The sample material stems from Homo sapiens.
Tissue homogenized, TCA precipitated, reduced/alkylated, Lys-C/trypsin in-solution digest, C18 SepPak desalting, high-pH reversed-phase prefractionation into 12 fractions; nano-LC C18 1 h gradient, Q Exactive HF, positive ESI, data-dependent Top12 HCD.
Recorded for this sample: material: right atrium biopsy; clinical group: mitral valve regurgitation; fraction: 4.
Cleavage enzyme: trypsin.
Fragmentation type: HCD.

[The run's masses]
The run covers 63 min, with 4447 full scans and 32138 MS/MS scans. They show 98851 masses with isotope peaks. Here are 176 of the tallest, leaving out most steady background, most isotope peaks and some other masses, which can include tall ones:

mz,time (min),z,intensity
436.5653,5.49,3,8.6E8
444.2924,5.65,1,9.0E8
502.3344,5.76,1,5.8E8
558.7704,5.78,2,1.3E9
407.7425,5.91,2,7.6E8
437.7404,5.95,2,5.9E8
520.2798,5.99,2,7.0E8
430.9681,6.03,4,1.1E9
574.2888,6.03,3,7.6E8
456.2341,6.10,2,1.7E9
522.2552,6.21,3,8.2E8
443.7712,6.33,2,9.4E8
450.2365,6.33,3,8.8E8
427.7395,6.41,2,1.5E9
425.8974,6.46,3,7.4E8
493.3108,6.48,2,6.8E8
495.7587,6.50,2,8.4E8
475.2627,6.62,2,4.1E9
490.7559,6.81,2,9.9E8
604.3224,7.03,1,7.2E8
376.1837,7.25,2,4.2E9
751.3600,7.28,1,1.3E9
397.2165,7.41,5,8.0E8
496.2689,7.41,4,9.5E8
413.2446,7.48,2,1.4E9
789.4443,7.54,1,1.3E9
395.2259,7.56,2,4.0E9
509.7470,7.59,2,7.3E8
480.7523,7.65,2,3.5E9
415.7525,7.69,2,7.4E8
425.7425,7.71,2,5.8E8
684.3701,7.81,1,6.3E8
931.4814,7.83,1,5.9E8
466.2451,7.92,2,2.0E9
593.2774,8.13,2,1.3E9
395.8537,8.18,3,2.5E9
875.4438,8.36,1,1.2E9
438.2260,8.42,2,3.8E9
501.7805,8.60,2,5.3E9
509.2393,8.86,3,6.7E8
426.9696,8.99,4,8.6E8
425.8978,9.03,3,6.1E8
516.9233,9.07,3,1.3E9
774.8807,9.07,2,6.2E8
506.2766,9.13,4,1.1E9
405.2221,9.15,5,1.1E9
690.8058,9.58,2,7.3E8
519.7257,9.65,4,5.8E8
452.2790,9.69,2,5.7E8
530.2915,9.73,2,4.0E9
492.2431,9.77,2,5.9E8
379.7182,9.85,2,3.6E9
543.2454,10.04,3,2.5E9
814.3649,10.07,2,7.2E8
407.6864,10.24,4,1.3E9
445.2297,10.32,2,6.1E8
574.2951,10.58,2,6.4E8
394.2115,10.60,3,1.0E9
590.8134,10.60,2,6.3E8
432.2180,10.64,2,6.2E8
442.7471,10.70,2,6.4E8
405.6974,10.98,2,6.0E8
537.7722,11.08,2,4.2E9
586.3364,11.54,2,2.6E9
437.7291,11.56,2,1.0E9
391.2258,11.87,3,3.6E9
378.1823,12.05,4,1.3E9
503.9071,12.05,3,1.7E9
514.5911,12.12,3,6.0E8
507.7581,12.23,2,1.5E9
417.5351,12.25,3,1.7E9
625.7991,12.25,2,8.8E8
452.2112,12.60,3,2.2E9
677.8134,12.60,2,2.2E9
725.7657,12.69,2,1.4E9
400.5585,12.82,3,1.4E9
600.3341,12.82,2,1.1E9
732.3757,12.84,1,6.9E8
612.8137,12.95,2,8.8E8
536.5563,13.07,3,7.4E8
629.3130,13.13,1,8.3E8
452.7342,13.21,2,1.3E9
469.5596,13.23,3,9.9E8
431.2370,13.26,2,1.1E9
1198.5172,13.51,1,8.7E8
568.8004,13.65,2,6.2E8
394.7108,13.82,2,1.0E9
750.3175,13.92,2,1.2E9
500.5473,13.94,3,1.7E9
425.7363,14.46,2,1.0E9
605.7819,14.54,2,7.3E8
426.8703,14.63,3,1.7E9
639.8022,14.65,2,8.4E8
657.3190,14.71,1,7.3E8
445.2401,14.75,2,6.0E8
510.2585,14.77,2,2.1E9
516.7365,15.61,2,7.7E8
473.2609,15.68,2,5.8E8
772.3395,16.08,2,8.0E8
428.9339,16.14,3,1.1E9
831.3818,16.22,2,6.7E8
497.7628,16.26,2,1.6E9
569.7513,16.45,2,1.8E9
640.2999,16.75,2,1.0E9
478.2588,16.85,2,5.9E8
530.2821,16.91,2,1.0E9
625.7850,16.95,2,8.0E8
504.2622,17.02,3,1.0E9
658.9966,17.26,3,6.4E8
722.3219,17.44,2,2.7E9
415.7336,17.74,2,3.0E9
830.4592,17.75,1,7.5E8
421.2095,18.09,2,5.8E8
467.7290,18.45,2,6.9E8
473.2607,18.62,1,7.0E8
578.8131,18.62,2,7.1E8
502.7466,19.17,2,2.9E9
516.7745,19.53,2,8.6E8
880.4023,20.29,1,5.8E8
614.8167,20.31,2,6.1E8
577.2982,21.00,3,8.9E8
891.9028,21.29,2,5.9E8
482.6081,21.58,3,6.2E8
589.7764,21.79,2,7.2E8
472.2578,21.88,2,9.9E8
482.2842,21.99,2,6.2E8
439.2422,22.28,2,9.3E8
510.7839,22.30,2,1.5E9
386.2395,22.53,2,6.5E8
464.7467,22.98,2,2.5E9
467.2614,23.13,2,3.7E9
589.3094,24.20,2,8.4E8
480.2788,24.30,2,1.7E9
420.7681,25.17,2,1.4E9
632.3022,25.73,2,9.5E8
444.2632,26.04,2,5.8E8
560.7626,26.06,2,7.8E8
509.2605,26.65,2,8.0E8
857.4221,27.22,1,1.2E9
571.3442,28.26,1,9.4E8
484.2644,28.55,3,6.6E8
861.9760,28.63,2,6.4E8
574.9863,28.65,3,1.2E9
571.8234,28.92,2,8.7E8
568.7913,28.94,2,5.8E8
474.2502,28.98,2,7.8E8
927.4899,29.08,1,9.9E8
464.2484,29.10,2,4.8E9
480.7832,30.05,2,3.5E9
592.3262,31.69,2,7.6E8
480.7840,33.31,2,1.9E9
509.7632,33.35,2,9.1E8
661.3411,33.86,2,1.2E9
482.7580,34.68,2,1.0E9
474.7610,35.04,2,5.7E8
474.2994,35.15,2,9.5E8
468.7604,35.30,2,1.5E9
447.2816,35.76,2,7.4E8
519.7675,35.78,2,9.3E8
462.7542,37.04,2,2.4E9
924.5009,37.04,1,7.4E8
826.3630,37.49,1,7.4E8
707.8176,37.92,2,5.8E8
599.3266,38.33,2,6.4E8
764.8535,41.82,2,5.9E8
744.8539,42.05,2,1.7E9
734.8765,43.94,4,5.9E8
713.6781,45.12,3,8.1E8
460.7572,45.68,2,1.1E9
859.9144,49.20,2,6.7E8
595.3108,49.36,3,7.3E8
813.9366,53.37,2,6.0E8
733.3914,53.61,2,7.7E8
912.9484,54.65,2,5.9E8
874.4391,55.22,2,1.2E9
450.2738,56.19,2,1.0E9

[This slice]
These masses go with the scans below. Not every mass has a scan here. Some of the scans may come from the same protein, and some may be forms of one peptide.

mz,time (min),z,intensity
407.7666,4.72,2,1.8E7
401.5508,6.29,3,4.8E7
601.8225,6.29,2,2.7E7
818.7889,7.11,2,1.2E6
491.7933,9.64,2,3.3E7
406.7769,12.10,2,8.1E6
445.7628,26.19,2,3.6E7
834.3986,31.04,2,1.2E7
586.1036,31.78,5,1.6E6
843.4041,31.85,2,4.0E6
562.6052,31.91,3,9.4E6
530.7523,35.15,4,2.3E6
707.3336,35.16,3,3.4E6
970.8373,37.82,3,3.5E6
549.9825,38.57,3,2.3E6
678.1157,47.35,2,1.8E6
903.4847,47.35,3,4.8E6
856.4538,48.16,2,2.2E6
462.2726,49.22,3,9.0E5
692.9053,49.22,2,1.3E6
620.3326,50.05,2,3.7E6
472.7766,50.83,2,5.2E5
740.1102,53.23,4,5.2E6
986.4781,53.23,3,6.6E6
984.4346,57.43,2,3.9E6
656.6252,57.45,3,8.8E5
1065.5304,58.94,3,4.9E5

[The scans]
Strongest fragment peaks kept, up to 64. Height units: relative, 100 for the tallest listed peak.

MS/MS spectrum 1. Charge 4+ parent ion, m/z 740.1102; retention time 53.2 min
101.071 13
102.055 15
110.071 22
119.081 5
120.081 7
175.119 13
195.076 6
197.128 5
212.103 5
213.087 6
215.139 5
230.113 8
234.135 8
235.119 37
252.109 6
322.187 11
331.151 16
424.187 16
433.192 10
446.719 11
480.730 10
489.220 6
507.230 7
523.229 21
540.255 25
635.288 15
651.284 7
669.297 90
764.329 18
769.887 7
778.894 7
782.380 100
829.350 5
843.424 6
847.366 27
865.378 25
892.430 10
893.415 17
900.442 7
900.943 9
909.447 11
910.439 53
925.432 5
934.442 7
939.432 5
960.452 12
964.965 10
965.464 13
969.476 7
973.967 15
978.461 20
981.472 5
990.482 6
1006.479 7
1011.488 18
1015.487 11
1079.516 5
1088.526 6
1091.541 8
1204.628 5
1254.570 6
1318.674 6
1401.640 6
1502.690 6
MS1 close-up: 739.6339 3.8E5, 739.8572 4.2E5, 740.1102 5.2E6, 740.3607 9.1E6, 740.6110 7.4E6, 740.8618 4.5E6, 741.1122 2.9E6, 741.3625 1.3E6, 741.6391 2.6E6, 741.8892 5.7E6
Proposed peptide: HPNGTQETILLNHTFNETQIEW[Dioxidation]FR [90%]
Protein: Aconitate hydratase, mitochondrial (ACO2, Q99798)
Assigned peaks: imm Q 101.071; imm E 102.055; imm H 110.071; imm F 120.081; y1 175.119; int. TI-H2O 197.128; int. PN 212.103; int. TI 215.139; int. TQ 230.113; b2 235.119; int. NH 252.109; y2 322.187; b3-H2O 331.151; b8-H2O(2+) 424.187; b8(2+) 433.192; y6-H2O(2+) 446.719; b9-H2O(2+) 480.730; b5-H2O 489.220; b5 507.230; y3-NH3 523.229; y3 540.255; b6 635.288; y4-H2O 651.284; y4 669.297; b7 764.329; b14-H2O(2+) 769.887; b14(2+) 778.894; y5 782.380; b15-H2O(2+) 843.424; b8-H2O 847.366; b8 865.378; y6-H2O 892.430; y6-NH3 893.415; b16-H2O(2+) 900.442; b16-H2O(2+) iso1 900.943; b16(2+) 909.447; y6 910.439; y14-NH3(2+) 925.432; b9-H2O 960.452; b17-H2O(2+) 964.965; b17-NH3(2+) 965.464; b17(2+) 973.967; b9 978.461; y15-H2O(2+) 981.472; y15(2+) 990.482; y7 1011.488; b18-H2O(2+) 1015.487; b19-H2O(2+) 1079.516; b19(2+) 1088.526; b10 1091.541; b11 1204.628; y9 1254.570; b12 1318.674; y10 1401.640; y11 1502.690

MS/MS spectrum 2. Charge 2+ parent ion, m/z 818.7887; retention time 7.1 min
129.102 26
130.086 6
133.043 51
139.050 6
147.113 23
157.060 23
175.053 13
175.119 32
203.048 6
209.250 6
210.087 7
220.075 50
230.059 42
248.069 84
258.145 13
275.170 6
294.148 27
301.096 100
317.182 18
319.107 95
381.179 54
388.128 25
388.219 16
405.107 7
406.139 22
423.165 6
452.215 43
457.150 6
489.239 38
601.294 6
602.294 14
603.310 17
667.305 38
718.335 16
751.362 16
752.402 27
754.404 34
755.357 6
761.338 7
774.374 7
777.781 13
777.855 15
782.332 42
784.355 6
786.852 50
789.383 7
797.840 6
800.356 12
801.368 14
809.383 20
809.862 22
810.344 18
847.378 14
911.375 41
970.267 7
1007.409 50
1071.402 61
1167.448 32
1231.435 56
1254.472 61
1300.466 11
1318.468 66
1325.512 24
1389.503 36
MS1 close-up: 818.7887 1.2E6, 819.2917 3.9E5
Proposed peptide: C[Carbamidomethyl]SASC[Carbamidomethyl]C[Carbamidomethyl]EDSQASM[Oxidation]K [99%]
Protein: Protein FAM136A (FAM136A, Q96C01)
Assigned peaks: y1-H2O 129.102; y1-NH3 130.086; a1 133.043; y1 147.113; a2 220.075; b2-H2O 230.059; b2 248.069; y2 294.148; b3-H2O 301.096; y3-CH4SO 317.182; b3 319.107; y3 381.179; b4-H2O 388.128; y4-CH4SO 388.219; int. C[Carbamidomethyl]ED 405.107; b4 406.139; y4 452.215; y6-CH4SO 603.310; y6 667.305; y7-CH4SO 718.335; y7 782.332; y8-CH4SO 847.378; y8 911.375; b8 970.267; y9-CH4SO 1007.409; y9 1071.402; y10 1231.435; y11-CH4SO 1254.472; y11-H2O 1300.466; y11 1318.468; y12-CH4SO 1325.512; y12 1389.503

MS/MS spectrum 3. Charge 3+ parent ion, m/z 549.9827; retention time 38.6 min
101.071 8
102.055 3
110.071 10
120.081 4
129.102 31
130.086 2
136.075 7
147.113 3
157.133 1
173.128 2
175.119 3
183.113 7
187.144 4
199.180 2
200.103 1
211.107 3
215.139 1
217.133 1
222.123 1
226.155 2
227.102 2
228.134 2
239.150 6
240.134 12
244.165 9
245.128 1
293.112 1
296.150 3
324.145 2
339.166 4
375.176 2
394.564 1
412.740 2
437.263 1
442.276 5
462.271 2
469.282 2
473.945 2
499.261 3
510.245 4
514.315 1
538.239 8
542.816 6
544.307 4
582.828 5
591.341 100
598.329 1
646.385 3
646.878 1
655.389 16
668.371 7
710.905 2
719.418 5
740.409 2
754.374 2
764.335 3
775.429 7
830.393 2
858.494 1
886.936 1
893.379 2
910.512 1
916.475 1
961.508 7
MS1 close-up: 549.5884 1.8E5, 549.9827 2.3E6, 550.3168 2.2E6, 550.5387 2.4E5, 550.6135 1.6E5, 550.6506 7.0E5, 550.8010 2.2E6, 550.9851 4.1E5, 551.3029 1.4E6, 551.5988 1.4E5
Proposed peptide: [Gln->pyro-Glu]-QVQKPFLRPELGPR [99%]
Protein: Ubiquitin conjugation factor E4 B (UBE4B, O95155)
Assigned peaks: imm Q 101.071; imm E 102.055; imm F 120.081; y1 175.119; a2 183.113; b2 211.107; int. PF-CO 217.133; int. KP 226.155; int. PE 227.102; int. VQ 228.134; int. PF 245.128; b3 339.166; b7(2+) 412.740; y11(3+) 437.263; y4 442.276; y8(2+) 469.282; int. PFLR 514.315; y9(2+) 542.816; p-NH3(3+) 544.307; y10-NH3(2+) 582.828; y10(2+) 591.341; y11-H2O(2+) 646.385; y11-NH3(2+) 646.878; y11(2+) 655.389; y6 668.371; y12-NH3(2+) 710.905; y12(2+) 719.418; int. PFLRPE 740.409

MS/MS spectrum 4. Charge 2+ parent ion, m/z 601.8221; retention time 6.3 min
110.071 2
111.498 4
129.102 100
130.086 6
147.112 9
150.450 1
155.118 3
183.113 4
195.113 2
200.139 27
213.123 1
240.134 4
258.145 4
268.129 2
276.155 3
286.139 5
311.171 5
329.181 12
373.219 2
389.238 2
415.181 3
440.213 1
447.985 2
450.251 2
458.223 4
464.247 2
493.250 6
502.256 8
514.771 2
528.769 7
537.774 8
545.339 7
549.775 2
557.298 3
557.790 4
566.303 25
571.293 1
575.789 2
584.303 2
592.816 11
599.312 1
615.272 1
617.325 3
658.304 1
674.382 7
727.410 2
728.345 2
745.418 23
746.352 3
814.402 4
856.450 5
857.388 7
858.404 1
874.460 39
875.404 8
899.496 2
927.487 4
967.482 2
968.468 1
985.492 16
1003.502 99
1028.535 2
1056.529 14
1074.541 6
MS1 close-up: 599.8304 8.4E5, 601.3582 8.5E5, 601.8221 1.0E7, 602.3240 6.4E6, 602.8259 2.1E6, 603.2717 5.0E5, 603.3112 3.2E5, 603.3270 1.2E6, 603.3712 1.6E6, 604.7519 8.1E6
Proposed peptide: AKEEAERLEK [99%]
Protein: Radixin (RDX, P35241)
Assigned peaks: y1-H2O 129.102; y1-NH3 130.086; y1 147.112; b2-NH3 183.113; b2 200.139; y2-H2O 258.145; y2 276.155; b3-H2O 311.171; b3 329.181; y3 389.238; b4-H2O 440.213; b4 458.223; b8(2+) 464.247; y8-H2O(2+) 493.250; y8(2+) 502.256; b9(2+) 528.769; y4 545.339; y9-H2O(2+) 557.298; y9-NH3(2+) 557.790; y9(2+) 566.303; p-H2O(2+) 592.816; b6 658.304; y5 674.382; y6-H2O 727.410; y6 745.418; b7 814.402; y7-H2O 856.450; y7 874.460; a8 899.496; b8 927.487; y8-H2O 985.492; y8 1003.502; a9 1028.535; b9 1056.529

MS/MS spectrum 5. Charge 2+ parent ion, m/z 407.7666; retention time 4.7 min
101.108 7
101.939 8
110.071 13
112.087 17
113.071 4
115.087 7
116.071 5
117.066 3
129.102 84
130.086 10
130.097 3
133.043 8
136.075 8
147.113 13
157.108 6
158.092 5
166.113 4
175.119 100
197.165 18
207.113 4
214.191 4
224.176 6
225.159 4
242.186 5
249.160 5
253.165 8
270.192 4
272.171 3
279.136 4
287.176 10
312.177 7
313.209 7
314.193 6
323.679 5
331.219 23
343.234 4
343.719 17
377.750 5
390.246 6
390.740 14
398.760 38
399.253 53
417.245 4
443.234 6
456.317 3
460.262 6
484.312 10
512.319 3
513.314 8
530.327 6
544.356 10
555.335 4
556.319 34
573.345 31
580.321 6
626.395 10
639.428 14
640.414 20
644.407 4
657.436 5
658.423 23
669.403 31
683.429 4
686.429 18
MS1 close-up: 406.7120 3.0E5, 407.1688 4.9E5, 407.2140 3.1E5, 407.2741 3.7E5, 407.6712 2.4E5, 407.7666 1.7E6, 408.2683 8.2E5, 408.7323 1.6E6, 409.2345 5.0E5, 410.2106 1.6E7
Proposed peptide: unidentified

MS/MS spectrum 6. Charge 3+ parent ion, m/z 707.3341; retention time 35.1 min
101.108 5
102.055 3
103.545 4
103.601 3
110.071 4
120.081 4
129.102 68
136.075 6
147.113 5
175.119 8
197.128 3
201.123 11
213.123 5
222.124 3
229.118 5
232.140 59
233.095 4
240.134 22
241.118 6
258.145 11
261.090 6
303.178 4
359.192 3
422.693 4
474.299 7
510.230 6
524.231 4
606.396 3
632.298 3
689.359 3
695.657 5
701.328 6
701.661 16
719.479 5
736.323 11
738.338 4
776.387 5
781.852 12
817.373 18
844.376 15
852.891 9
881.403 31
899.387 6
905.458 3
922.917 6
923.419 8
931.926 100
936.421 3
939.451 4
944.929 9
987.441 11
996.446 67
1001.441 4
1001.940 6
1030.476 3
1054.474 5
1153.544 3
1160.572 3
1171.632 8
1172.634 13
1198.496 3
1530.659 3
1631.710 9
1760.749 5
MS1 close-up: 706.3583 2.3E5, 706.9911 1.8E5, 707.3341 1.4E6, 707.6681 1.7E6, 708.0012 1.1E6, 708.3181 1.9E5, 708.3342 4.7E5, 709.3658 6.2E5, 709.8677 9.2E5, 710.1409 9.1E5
Proposed peptide: KETGAASFLC[Carbamidomethyl]RYPEYDGR [99%]
Protein: Tripeptidyl-peptidase 2 (TPP2, P29144)
Assigned peaks: a1 101.108; imm E 102.055; imm F 120.081; imm Y 136.075; y1 175.119; y2 232.140; b2-H2O 240.134; b2-NH3 241.118; b2 258.145; b3 359.192; y4 510.230; p-H2O(3+) 701.328; p-NH3(3+) 701.661; y6 736.323; y11(2+) 738.338; y12(2+) 781.852; y13(2+) 817.373; y14-NH3(2+) 844.376; y14(2+) 852.891; y15(2+) 881.403; y7 899.387; y16-H2O(2+) 922.917; y16-NH3(2+) 923.419; y16(2+) 931.926; b16-NH3(2+) 936.421; b16(2+) 944.929; y17-H2O(2+) 987.441; y17(2+) 996.446; y9-NH3 1198.496

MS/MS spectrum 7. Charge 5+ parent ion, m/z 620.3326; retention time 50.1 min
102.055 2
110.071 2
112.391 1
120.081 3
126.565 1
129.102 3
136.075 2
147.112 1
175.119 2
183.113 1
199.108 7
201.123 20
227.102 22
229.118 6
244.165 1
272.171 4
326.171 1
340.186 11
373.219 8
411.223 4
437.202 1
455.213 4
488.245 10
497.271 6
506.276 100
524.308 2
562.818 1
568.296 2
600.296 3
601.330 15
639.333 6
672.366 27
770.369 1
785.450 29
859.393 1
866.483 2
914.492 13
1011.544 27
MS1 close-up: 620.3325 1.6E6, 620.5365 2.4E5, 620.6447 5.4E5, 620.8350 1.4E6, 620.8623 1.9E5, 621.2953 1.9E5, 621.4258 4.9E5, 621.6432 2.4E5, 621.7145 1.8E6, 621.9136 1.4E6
Proposed peptide: no peptide assigned

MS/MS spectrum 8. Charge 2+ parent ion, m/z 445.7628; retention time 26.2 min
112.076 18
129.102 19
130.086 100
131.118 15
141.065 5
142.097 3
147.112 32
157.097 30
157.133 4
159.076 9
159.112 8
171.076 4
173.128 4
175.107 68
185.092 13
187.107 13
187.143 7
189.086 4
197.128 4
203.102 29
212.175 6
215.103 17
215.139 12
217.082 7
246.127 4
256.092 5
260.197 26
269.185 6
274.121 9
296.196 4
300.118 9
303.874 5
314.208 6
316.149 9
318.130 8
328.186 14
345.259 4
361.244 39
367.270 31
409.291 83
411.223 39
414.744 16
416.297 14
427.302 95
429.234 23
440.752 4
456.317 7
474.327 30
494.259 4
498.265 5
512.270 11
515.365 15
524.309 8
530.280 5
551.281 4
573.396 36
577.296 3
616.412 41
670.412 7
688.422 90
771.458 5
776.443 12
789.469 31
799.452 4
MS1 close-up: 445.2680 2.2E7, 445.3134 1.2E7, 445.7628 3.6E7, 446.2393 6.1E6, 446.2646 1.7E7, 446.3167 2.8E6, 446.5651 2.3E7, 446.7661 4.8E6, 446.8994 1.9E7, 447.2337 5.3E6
Proposed peptide: TTDVLTIK [99%]
Protein: Small ribosomal subunit protein mS35 (MRPS35, P82673)
Assigned peaks: y1-H2O 129.102; y1-NH3 130.086; y1 147.112; a2 175.107; b2-H2O 185.092; int. DV-CO 187.107; int. LT-CO 187.143; int. TD-CO 189.086; int. LT-H2O 197.128; b2 203.102; int. DV 215.103; int. LT 215.139; int. TD 217.082; y2 260.197; int. VLT-H2O 296.196; b3-H2O 300.118; int. VLT 314.208; int. TDV 316.149; b3 318.130; int. DVL 328.186; y3 361.244; int. TDVL 429.234; y4-H2O 456.317; y4 474.327; b5-H2O 512.270; b5 530.280; y5 573.396; y6-H2O 670.412; y6 688.422; y7-H2O 771.458; y7 789.469

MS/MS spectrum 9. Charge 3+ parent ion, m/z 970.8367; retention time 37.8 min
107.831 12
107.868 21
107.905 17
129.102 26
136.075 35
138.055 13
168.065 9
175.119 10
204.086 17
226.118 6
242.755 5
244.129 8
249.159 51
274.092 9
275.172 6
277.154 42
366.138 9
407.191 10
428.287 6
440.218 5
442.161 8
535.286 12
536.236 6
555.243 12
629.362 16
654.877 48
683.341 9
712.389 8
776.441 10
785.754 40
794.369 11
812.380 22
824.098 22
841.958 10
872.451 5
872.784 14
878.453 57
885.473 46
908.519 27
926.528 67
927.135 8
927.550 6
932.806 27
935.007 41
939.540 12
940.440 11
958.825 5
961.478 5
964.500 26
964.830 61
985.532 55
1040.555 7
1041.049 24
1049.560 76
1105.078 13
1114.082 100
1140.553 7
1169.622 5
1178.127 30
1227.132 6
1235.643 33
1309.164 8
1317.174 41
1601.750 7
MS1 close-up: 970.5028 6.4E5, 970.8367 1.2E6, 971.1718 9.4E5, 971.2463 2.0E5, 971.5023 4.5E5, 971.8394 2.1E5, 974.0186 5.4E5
Proposed peptide: LYYDKEQTVSMKDNVRPLQQLGQR with an M+1 precursor [99%]
Protein: Carbonic anhydrase 4 (CA4, P22748)
Assigned peaks: imm Y 136.075; y1 175.119; int. DK 244.129; a2 249.159; b2 277.154; int. YDK 407.191; b3 440.218; int. YYD 442.161; int. YDKE 536.236; b4 555.243; y11(2+) 654.877; b5 683.341; y12(2+) 712.389; y13(2+) 776.441; b6-H2O 794.369; b6 812.380; y21(3+) 824.098; y14(2+) 841.958; y22(3+) 878.453; y15(2+) 885.473; y23(3+) 932.806; y16(2+) 935.007; y8 939.540; b7 940.440; p-H2O(3+) 964.500; p-NH3(3+) 964.830; y17(2+) 985.532; y18-H2O(2+) 1040.555; y18-NH3(2+) 1041.049; y18(2+) 1049.560; y19-H2O(2+) 1105.078; y19(2+) 1114.082; b9 1140.553; y20-NH3(2+) 1169.622; y20(2+) 1178.127; y21-NH3(2+) 1227.132; y21(2+) 1235.643; y22(2+) 1317.174; b13 1601.750

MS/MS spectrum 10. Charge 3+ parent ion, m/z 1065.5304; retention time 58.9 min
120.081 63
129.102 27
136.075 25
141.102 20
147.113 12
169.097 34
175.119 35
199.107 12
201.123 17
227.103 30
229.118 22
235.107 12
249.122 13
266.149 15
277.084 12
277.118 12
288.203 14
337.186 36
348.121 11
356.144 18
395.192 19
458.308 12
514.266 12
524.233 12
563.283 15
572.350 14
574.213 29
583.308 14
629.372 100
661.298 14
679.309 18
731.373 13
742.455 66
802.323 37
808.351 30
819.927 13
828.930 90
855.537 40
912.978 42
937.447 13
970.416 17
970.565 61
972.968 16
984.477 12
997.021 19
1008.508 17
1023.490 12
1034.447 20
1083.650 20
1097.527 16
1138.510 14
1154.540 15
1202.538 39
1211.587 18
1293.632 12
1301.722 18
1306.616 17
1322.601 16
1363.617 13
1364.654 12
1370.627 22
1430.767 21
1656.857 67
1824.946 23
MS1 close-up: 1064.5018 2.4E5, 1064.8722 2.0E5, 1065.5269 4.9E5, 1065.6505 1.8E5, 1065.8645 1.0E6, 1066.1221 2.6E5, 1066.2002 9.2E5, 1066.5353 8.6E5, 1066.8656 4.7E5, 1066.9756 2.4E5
Proposed peptide: EFLAAM[Oxidation]EPEPAPAPAPEEW[Dioxidation]LDILGNGLLR [90%]
Protein: Peptidyl-prolyl cis-trans isomerase FKBP8 (FKBP8, Q14318)
Assigned peaks: imm F 120.081; int. PA-CO 141.102; int. PA 169.097; y1 175.119; int. EP-CO 199.107; int. LD-CO 201.123; int. EP 227.103; int. LD 229.118; a2 249.122; int. PAP 266.149; int. M[Oxidation]E 277.084; b2 277.118; y2 288.203; int. PAPA 337.186; int. EW[Dioxidation] 348.121; int. EPE 356.144; int. PEPA 395.192; y4 458.308; b5-H2O 514.266; int. PAPEE 524.233; int. PEPAPA 563.283; y5 572.350; int. PEEW[Dioxidation] 574.213; y6 629.372; b6-H2O 661.298; b6 679.309; y7 742.455; int. PEEW[Dioxidation]LD 802.323; b7 808.351; y14-H2O(2+) 819.927; y14(2+) 828.930; y8 855.537; y16(2+) 912.978; y9 970.565; y18(2+) 997.021; b9 1034.447; y10 1083.650; b11 1202.538; y11 1301.722; b13 1370.627; y12 1430.767; y14 1656.857; y16 1824.946

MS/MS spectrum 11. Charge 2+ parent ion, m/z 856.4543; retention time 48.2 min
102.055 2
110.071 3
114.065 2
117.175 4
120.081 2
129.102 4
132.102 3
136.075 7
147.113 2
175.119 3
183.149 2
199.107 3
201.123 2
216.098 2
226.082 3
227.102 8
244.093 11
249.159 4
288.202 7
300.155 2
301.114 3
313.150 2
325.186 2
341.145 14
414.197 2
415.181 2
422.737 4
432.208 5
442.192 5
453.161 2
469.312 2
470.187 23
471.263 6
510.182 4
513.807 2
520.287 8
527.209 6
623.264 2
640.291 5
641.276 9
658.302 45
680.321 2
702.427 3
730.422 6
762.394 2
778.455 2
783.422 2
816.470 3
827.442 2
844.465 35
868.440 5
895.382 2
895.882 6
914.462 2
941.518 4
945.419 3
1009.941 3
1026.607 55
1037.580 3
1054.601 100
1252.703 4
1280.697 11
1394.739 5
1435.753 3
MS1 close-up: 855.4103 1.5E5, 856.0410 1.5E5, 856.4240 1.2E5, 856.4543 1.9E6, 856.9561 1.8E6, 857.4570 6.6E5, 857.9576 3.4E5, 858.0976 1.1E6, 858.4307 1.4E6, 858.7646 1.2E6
Proposed peptide: YLSRPLNPLPENEGI [99%]
Protein: Isoform B of Nucleoporin SEH1 (SEH1L, Q96EE3-1)
Assigned peaks: imm E 102.055; y1 132.102; imm Y 136.075; int. PE-CO 199.107; int. LS 201.123; int. EN-CO 216.098; int. EN-H2O 226.082; int. PE 227.102; int. EN 244.093; a2 249.159; y3-H2O 300.155; int. NEG 301.114; int. PLN 325.186; int. PEN 341.145; y4-H2O 414.197; y4-NH3 415.181; b7(2+) 422.737; y4 432.208; int. PENE 470.187; b8(2+) 471.263; b4 520.287; int. PENEG 527.209; y6-H2O 640.291; y6-NH3 641.276; y6 658.302; int. PLPENE 680.321; a6 702.427; b6 730.422; b13(2+) 762.394; a7 816.470; b7-NH3 827.442; b7 844.465; y8 868.440; b8 941.518; a9 1026.607; b9-NH3 1037.580; b9 1054.601; a11 1252.703; b11 1280.697; b12 1394.739; y13 1435.753

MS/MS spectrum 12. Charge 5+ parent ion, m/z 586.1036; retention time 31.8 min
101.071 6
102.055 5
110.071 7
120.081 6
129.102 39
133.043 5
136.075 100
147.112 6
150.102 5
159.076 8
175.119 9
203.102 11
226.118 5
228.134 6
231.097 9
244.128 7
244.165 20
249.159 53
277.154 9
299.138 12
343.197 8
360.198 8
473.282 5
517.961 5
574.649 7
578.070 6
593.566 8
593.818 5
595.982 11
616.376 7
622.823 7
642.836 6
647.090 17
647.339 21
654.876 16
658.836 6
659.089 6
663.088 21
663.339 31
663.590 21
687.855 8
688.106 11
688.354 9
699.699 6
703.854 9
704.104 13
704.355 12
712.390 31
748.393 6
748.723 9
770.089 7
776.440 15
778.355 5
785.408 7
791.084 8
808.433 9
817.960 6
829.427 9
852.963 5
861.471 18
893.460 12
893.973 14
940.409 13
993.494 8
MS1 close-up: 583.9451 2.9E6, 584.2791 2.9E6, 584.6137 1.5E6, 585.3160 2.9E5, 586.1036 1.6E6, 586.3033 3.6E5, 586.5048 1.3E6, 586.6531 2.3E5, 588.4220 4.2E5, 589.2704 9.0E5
Proposed peptide: LYYDKEQTVSM[Oxidation]KDNVRPLQQLGQR with an M+1 precursor [90%]
Protein: Carbonic anhydrase 4 (CA4, P22748)
Assigned peaks: imm Q 101.071; imm E 102.055; imm Y 136.075; y1 175.119; a2 249.159; b2 277.154; y3 360.198; y4 473.282; y13(3+) 517.961; y15(3+) 595.982; y11(2+) 654.876; y12(2+) 712.390; y19(3+) 748.393; y19(3+) iso1 748.723; y13(2+) 776.440; y20(3+) 791.084; y21(3+) 829.427

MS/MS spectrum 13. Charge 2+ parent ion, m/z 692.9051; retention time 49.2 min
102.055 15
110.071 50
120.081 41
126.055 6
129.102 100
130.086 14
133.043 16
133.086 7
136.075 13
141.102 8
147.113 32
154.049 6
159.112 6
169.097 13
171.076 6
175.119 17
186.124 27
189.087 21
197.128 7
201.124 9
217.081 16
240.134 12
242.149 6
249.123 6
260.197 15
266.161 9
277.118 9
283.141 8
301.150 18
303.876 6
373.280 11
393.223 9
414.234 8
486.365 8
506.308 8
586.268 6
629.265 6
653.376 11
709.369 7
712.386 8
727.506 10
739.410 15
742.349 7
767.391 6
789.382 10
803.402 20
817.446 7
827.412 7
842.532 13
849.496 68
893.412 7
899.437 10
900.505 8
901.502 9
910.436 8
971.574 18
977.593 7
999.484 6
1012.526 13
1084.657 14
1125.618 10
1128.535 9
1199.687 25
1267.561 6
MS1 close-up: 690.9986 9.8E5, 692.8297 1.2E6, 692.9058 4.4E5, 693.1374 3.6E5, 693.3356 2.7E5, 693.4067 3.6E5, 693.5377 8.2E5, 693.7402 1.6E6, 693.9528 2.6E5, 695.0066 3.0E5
Proposed peptide: GKDLEDLQILIK [99%]
Protein: Aconitate hydratase, mitochondrial (ACO2, Q99798)
Assigned peaks: imm E 102.055; y1-H2O 129.102; y1-NH3 130.086; y1 147.113; b2-NH3 169.097; b2 186.124; y2 260.197; b3-H2O 283.141; b3 301.150; y3 373.280; b4 414.234; y4 486.365; y6 727.506; y7 842.532; b8 899.437; y8 971.574; b9 1012.526; y9 1084.657; b10 1125.618; y10 1199.687

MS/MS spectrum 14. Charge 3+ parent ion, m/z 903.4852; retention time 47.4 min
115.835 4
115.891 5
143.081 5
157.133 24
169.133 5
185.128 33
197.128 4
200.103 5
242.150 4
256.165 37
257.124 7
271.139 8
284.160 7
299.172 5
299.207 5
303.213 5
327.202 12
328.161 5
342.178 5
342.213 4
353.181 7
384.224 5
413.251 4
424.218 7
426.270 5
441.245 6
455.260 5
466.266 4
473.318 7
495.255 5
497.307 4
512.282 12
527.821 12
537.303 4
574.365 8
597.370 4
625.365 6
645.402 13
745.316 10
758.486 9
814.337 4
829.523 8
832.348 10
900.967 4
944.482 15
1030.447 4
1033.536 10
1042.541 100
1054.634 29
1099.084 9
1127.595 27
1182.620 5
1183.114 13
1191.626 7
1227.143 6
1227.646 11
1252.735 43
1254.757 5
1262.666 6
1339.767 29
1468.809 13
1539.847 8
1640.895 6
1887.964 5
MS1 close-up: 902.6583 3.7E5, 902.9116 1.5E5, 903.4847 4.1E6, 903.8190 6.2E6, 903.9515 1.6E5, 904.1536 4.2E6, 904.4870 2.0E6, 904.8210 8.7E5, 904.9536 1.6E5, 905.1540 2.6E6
Proposed peptide: ALAAQGLPVSC[Carbamidomethyl]TAESPTPQALATGIRK [99%]
Protein: Uroporphyrinogen-III synthase (Mgu, P10746)
Assigned peaks: int. AA 143.081; a2 157.133; int. PV-CO 169.133; b2 185.128; int. PV 197.128; int. AQ 200.103; b3 256.165; int. AQG 257.124; int. AAQ 271.139; int. PVS 284.160; int. QGL 299.172; a4 299.207; y2 303.213; b4 327.202; int. AAQG 328.161; int. LAAQ 384.224; int. PTPQ 424.218; b5 455.260; y4 473.318; b6-NH3 495.255; b6 512.282; y10(2+) 527.821; y5 574.365; a7 597.370; b7 625.365; y6 645.402; y7 758.486; y8 829.523; y17(2+) 900.967; y18(2+) 944.482; y20-H2O(2+) 1033.536; y20(2+) 1042.541; y10 1054.634; y21(2+) 1099.084; y22(2+) 1127.595; y23-H2O(2+) 1182.620; y23-NH3(2+) 1183.114; y23(2+) 1191.626; y24(2+) 1227.143; y24(2+) iso1 1227.646; y12 1252.735; y25(2+) 1262.666; y13 1339.767; y14 1468.809; y15 1539.847; y16 1640.895; y18 1887.964

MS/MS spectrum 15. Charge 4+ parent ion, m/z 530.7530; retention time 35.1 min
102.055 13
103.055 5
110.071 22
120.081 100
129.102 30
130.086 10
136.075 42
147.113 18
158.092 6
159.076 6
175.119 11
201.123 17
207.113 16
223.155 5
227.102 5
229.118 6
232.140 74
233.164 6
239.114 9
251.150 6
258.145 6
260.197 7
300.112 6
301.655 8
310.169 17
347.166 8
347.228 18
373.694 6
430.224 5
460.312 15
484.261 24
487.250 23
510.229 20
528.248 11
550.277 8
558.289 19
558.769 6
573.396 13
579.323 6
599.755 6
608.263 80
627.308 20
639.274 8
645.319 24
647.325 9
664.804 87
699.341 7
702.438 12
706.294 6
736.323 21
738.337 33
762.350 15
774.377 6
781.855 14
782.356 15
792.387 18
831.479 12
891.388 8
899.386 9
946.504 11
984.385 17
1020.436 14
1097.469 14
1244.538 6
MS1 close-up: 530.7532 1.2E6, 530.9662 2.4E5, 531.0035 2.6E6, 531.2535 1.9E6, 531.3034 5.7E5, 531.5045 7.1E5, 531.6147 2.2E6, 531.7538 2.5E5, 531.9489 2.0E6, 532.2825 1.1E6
The same neutral mass as scan 6, in a different charge state and at about the same time. Shared peaks include that scan's b2, y1, y2, y4, y6, y7, y11(2+) and y12(2+).
Proposed peptide: KETGAASFLC[Carbamidomethyl]RYPEYDGR [99%]
Protein: Tripeptidyl-peptidase 2 (TPP2, P29144)
Assigned peaks: imm E 102.055; imm F 120.081; imm Y 136.075; y1-NH3 158.092; int. TG 159.076; y1 175.119; int. PE 227.102; y2 232.140; b2 258.145; y3 347.166; int. LC[Carbamidomethyl]R 430.224; b5 487.250; y4 510.229; y8(2+) 528.248; b6 558.289; y9-NH3(2+) 599.755; y9(2+) 608.263; b7-H2O 627.308; y5 639.274; b7 645.319; y10(2+) 664.804; y6 736.323; y11(2+) 738.337; b8-H2O 774.377; y12(2+) 781.855; y12(2+) iso1 782.356; b8 792.387; y7 899.386

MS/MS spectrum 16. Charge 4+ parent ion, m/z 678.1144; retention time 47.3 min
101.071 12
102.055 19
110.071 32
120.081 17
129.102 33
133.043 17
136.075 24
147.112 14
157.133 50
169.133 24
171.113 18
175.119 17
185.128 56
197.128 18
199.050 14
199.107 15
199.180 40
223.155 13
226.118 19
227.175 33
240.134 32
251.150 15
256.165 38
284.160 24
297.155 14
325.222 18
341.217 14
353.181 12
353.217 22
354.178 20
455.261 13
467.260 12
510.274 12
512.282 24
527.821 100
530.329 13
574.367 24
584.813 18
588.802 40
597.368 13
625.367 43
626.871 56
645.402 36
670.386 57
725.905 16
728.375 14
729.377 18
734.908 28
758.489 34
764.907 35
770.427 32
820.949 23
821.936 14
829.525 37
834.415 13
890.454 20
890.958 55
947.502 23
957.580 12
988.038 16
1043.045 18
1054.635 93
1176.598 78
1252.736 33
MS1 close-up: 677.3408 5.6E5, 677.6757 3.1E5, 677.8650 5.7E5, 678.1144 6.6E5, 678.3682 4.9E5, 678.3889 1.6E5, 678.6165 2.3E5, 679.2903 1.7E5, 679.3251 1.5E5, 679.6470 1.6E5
Proposed peptide: ALAAQGLPVSC[Carbamidomethyl]TAESPTPQALATGIRK with an M+1 precursor [99%]
Protein: Uroporphyrinogen-III synthase (Mgu, P10746)
Assigned peaks: imm Q 101.071; imm E 102.055; y1-H2O 129.102; imm C(cam) 133.043; y1 147.112; a2 157.133; int. PV-CO 169.133; int. GL 171.113; b2 185.128; int. PV 197.128; int. PT 199.107; int. PQ 226.118; b3 256.165; int. PVS 284.160; int. PQA 297.155; b5 455.261; b6 512.282; y10(2+) 527.821; y5 574.367; a7 597.368; b7 625.367; y12(2+) 626.871; y6 645.402; y13(2+) 670.386; y14-H2O(2+) 725.905; y14(2+) 734.908; y7 758.489; y15(2+) 770.427; y16(2+) 820.949; y8 829.525; y9 957.580; y10 1054.635; y12 1252.736

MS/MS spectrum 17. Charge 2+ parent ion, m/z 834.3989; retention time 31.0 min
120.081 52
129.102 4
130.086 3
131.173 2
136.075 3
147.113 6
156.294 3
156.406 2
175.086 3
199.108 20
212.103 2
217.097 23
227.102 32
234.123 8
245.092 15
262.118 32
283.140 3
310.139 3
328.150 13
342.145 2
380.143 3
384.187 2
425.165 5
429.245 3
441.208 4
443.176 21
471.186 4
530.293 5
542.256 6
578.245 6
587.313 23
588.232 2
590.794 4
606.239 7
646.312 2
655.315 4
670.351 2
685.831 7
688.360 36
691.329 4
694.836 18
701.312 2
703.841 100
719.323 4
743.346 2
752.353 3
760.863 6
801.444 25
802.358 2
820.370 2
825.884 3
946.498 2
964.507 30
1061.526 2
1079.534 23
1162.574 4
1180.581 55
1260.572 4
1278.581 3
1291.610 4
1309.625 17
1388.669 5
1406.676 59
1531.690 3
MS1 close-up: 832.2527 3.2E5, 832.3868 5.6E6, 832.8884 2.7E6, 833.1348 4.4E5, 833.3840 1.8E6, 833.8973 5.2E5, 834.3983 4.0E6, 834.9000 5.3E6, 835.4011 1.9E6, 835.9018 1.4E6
Proposed peptide: FNPETDYLTGTD[Dehydrated]GKK [80%]; FNPETDYLTGT[Dehydrated]DGKK [5%]
Positional isomers that this scan does not fully resolve.
Protein: Aconitate hydratase, mitochondrial (ACO2, Q99798)
Assigned peaks (best match): imm F 120.081; y1-H2O 129.102; y1-NH3 130.086; imm Y 136.075; y1 147.113; int. PE-CO 199.108; int. NP 212.103; int. PE 227.102; a2 234.123; b2-NH3 245.092; b2 262.118; int. D[Dehydrated]GK 283.140; int. PET-H2O 310.139; int. PET 328.150; b3-NH3 342.145; int. TDY 380.143; int. TD[Dehydrated]GK 384.187; y4 429.245; int. PETD 443.176; b4-NH3 471.186; y5 530.293; y6 587.313; y11(2+) 590.794; int. PETDY 606.239; y12-H2O(2+) 646.312; y12(2+) 655.315; y7-H2O 670.351; y7 688.360; y13-H2O(2+) 694.836; y13(2+) 703.841; int. PETDYL 719.323; y14(2+) 760.863; y8 801.444; p-NH3(2+) 825.884; y9-H2O 946.498; y9 964.507; y10-H2O 1061.526; y10 1079.534; y11-H2O 1162.574; y11 1180.581; y12-H2O 1291.610; y12 1309.625; y13-H2O 1388.669; y13 1406.676

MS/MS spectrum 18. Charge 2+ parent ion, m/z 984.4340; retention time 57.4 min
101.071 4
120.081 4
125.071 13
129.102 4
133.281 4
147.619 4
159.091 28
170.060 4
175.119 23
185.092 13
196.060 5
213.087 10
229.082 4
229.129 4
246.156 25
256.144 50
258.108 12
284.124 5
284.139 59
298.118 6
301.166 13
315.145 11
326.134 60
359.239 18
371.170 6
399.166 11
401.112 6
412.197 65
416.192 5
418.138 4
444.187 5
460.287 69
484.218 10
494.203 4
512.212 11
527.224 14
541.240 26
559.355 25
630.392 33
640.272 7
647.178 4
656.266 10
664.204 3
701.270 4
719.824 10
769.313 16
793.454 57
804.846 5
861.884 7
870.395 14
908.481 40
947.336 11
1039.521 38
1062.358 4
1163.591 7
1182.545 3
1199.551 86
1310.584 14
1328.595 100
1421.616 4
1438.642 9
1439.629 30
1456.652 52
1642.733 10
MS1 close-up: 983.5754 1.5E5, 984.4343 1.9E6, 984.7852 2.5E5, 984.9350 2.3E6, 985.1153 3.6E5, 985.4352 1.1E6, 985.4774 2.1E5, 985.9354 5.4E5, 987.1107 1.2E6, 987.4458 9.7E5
Proposed peptide: [Acetyl]-ADPWQEC[Carbamidomethyl]MDYAVTLAR [99%]
Protein: Inositol monophosphatase 1 (IMPA1, P29218)
Assigned peaks: imm Q 101.071; imm W 159.091; y1 175.119; int. DP-CO 185.092; int. DP 213.087; b2 229.082; y2-NH3 229.129; y2 246.156; int. PW-CO 256.144; int. QE 258.108; int. PW 284.139; int. WQ 315.145; b3 326.134; y3 359.239; int. DPW 399.166; int. PWQ 412.197; int. QEC[Carbamidomethyl] 418.138; int. WQE 444.187; y4 460.287; a4 484.218; b4-H2O 494.203; b4 512.212; int. DPWQ 527.224; int. PWQE 541.240; y5 559.355; y6 630.392; b5 640.272; int. PWQEC[Carbamidomethyl] 701.270; y12-H2O(2+) 719.824; b6 769.313; y7 793.454; y14-NH3(2+) 861.884; y14(2+) 870.395; y8 908.481; y9 1039.521; y10 1199.551; y11-H2O 1310.584; y11 1328.595; y12-H2O 1438.642; y12-NH3 1439.629; y12 1456.652; y13 1642.733

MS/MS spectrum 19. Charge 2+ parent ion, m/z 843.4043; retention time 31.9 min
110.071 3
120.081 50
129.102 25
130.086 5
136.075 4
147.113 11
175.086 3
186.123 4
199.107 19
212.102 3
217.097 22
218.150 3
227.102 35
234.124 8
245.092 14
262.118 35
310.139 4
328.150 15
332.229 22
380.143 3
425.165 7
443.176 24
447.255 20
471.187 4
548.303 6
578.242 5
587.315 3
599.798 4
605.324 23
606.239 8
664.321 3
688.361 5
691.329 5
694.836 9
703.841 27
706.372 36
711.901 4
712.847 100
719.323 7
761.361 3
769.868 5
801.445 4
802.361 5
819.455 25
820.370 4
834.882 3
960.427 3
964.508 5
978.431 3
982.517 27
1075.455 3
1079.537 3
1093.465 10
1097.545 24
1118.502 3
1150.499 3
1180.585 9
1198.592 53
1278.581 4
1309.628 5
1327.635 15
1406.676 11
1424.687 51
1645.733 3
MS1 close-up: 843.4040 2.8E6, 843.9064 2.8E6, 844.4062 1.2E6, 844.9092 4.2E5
Proposed peptide: FNPETDYLTGTDGKK [99%]
Protein: Aconitate hydratase, mitochondrial (ACO2, Q99798)
Assigned peaks: imm F 120.081; y1-H2O 129.102; y1-NH3 130.086; imm Y 136.075; y1 147.113; int. GK 186.123; int. PE-CO 199.107; int. NP 212.102; int. PE 227.102; a2 234.124; b2-NH3 245.092; b2 262.118; int. PET-H2O 310.139; int. PET 328.150; y3 332.229; int. TDY 380.143; int. PETD 443.176; y4 447.255; b4-NH3 471.187; y5 548.303; y6-H2O 587.315; y11(2+) 599.798; y6 605.324; int. PETDY 606.239; y12(2+) 664.321; y7-H2O 688.361; y13-H2O(2+) 703.841; y7 706.372; y13(2+) 712.847; int. PETDYL 719.323; y14(2+) 769.868; y8-H2O 801.445; y8 819.455; p-NH3(2+) 834.882; y9-H2O 964.508; y9 982.517; y10-H2O 1079.537; y10 1097.545; y11-H2O 1180.585; y11 1198.592; y12-H2O 1309.628; y12 1327.635; y13-H2O 1406.676; y13 1424.687

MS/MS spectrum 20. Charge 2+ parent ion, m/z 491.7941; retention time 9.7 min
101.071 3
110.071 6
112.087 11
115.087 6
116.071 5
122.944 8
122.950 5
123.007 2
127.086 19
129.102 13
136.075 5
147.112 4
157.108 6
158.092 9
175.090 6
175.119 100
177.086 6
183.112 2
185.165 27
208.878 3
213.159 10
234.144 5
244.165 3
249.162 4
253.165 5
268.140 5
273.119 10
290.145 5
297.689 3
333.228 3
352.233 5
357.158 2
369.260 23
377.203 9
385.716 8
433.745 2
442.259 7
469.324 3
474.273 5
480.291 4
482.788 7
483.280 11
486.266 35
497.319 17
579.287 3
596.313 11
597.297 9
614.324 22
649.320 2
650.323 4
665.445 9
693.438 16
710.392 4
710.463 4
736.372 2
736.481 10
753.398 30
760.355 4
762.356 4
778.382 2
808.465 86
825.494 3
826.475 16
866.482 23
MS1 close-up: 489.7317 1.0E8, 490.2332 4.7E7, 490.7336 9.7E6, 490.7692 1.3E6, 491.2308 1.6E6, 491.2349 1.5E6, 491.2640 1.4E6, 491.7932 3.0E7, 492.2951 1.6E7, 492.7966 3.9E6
Proposed peptide: VLRQPVDR [99%]
Protein: Amine oxidase [flavin-containing] B (MAOB, P27338)
Assigned peaks: imm Q 101.071; imm R-NH3 112.087; y1-H2O 157.108; y1-NH3 158.092; y1 175.119; a2 185.165; b2 213.159; b4(2+) 249.162; y2-NH3 273.119; y2 290.145; b5(2+) 297.689; b3-NH3 352.233; b3 369.260; y6-NH3(2+) 377.203; y6(2+) 385.716; y7-NH3(2+) 433.745; y7(2+) 442.259; a4 469.324; b4-NH3 480.291; p-H2O(2+) 482.788; p-NH3(2+) 483.280; y4 486.266; b4 497.319; y5-H2O 596.313; y5-NH3 597.297; y5 614.324; a6 665.445; b6 693.438; y6-NH3 753.398; b7 808.465; y7-NH3 866.482

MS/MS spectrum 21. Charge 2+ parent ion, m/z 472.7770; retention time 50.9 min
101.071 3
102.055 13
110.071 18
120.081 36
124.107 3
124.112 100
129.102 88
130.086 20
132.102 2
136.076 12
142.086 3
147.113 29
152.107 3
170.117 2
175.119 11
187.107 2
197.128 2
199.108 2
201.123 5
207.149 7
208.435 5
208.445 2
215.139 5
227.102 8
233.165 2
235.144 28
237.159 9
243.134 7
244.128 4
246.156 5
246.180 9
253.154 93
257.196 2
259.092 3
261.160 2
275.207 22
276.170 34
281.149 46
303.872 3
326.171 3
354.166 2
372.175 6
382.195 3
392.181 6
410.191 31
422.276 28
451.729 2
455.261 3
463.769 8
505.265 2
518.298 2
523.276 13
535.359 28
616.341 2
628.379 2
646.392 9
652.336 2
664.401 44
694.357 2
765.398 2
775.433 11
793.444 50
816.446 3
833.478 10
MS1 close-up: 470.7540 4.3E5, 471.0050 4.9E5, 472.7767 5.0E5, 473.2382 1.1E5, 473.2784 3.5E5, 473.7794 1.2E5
Proposed peptide: unassigned

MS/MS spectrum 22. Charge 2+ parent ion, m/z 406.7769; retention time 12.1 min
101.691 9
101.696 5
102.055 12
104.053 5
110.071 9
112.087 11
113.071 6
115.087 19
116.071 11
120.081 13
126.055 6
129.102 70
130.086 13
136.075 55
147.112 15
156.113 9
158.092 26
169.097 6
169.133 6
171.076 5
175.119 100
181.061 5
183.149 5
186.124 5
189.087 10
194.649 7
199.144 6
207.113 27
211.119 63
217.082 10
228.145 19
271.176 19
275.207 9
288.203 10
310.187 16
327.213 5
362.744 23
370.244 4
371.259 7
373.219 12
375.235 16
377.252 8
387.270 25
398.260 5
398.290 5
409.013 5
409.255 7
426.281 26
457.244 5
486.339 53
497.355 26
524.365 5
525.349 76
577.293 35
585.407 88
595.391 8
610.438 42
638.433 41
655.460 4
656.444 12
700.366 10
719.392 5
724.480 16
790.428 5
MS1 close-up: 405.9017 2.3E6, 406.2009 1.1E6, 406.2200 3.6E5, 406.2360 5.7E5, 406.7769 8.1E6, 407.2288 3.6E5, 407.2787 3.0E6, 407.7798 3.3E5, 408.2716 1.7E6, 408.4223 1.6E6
Proposed peptide: ARVVVLR [99%]
Protein: Small ribosomal subunit protein mS35 (MRPS35, P82673)
Assigned peaks: imm R-NH3 112.087; y1-NH3 158.092; y1 175.119; int. VV 199.144; b2-NH3 211.119; b2 228.145; y2-NH3 271.176; y2 288.203; b3-NH3 310.187; b3 327.213; y6-NH3(2+) 362.744; y3-NH3 370.244; y6(2+) 371.259; y3 387.270; p-NH3(2+) 398.260; a4 398.290; b4-NH3 409.255; b4 426.281; y4 486.339; a5 497.355; b5 525.349; y5 585.407; a6 610.438; b6 638.433; y6-NH3 724.480

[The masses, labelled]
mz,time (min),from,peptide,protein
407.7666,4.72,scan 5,unlabelled,-
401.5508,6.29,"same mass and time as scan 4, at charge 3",AKEEAERLEK,RDX
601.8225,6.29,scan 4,AKEEAERLEK,RDX
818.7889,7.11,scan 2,C[Carbamidomethyl]SASC[Carbamidomethyl]C[Carbamidomethyl]EDSQASM[Oxidation]K,FAM136A
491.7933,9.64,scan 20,VLRQPVDR,MAOB
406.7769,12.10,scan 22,ARVVVLR,MRPS35
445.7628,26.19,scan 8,TTDVLTIK,MRPS35
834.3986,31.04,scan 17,FNPETDYLTGTD[Dehydrated]GKK (site uncertain),ACO2
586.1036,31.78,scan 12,LYYDKEQTVSM[Oxidation]KDNVRPLQQLGQR with an M+1 precursor,CA4
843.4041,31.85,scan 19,FNPETDYLTGTDGKK,ACO2
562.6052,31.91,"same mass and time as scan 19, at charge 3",FNPETDYLTGTDGKK,ACO2
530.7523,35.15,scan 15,KETGAASFLC[Carbamidomethyl]RYPEYDGR,TPP2
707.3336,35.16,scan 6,KETGAASFLC[Carbamidomethyl]RYPEYDGR,TPP2
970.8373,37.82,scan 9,LYYDKEQTVSMKDNVRPLQQLGQR with an M+1 precursor,CA4
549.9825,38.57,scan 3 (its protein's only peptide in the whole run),[Gln->pyro-Glu]-QVQKPFLRPELGPR,UBE4B (rests on one peptide)
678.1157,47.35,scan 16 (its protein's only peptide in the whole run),ALAAQGLPVSC[Carbamidomethyl]TAESPTPQALATGIRK with an M+1 precursor,Mgu (rests on one peptide)
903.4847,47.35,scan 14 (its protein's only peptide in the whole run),ALAAQGLPVSC[Carbamidomethyl]TAESPTPQALATGIRK,Mgu (rests on one peptide)
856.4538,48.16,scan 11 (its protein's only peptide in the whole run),YLSRPLNPLPENEGI,SEH1L (rests on one peptide)
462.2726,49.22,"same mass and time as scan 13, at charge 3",GKDLEDLQILIK,ACO2
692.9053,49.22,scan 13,GKDLEDLQILIK,ACO2
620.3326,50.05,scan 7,unlabelled,-
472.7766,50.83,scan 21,unlabelled,-
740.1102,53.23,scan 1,HPNGTQETILLNHTFNETQIEW[Dioxidation]FR,ACO2
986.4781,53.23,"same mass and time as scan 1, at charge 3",HPNGTQETILLNHTFNETQIEW[Dioxidation]FR,ACO2
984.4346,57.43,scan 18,[Acetyl]-ADPWQEC[Carbamidomethyl]MDYAVTLAR,IMPA1
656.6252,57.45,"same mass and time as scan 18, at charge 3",[Acetyl]-ADPWQEC[Carbamidomethyl]MDYAVTLAR,IMPA1
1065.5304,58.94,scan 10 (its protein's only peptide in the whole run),EFLAAM[Oxidation]EPEPAPAPAPEEW[Dioxidation]LDILGNGLLR,FKBP8 (rests on one peptide)

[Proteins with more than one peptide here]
- Scans 1, 13, 17 and 19: 3 peptides of Aconitate hydratase, mitochondrial (ACO2, Q99798). These scans cover residues 507-521, 576-587 and 744-767 of its 780 residues.
- Scans 8 and 22: 2 peptides of Small ribosomal subunit protein mS35 (MRPS35, P82673). These scans cover residues 168-174 and 201-208 of its 323 residues.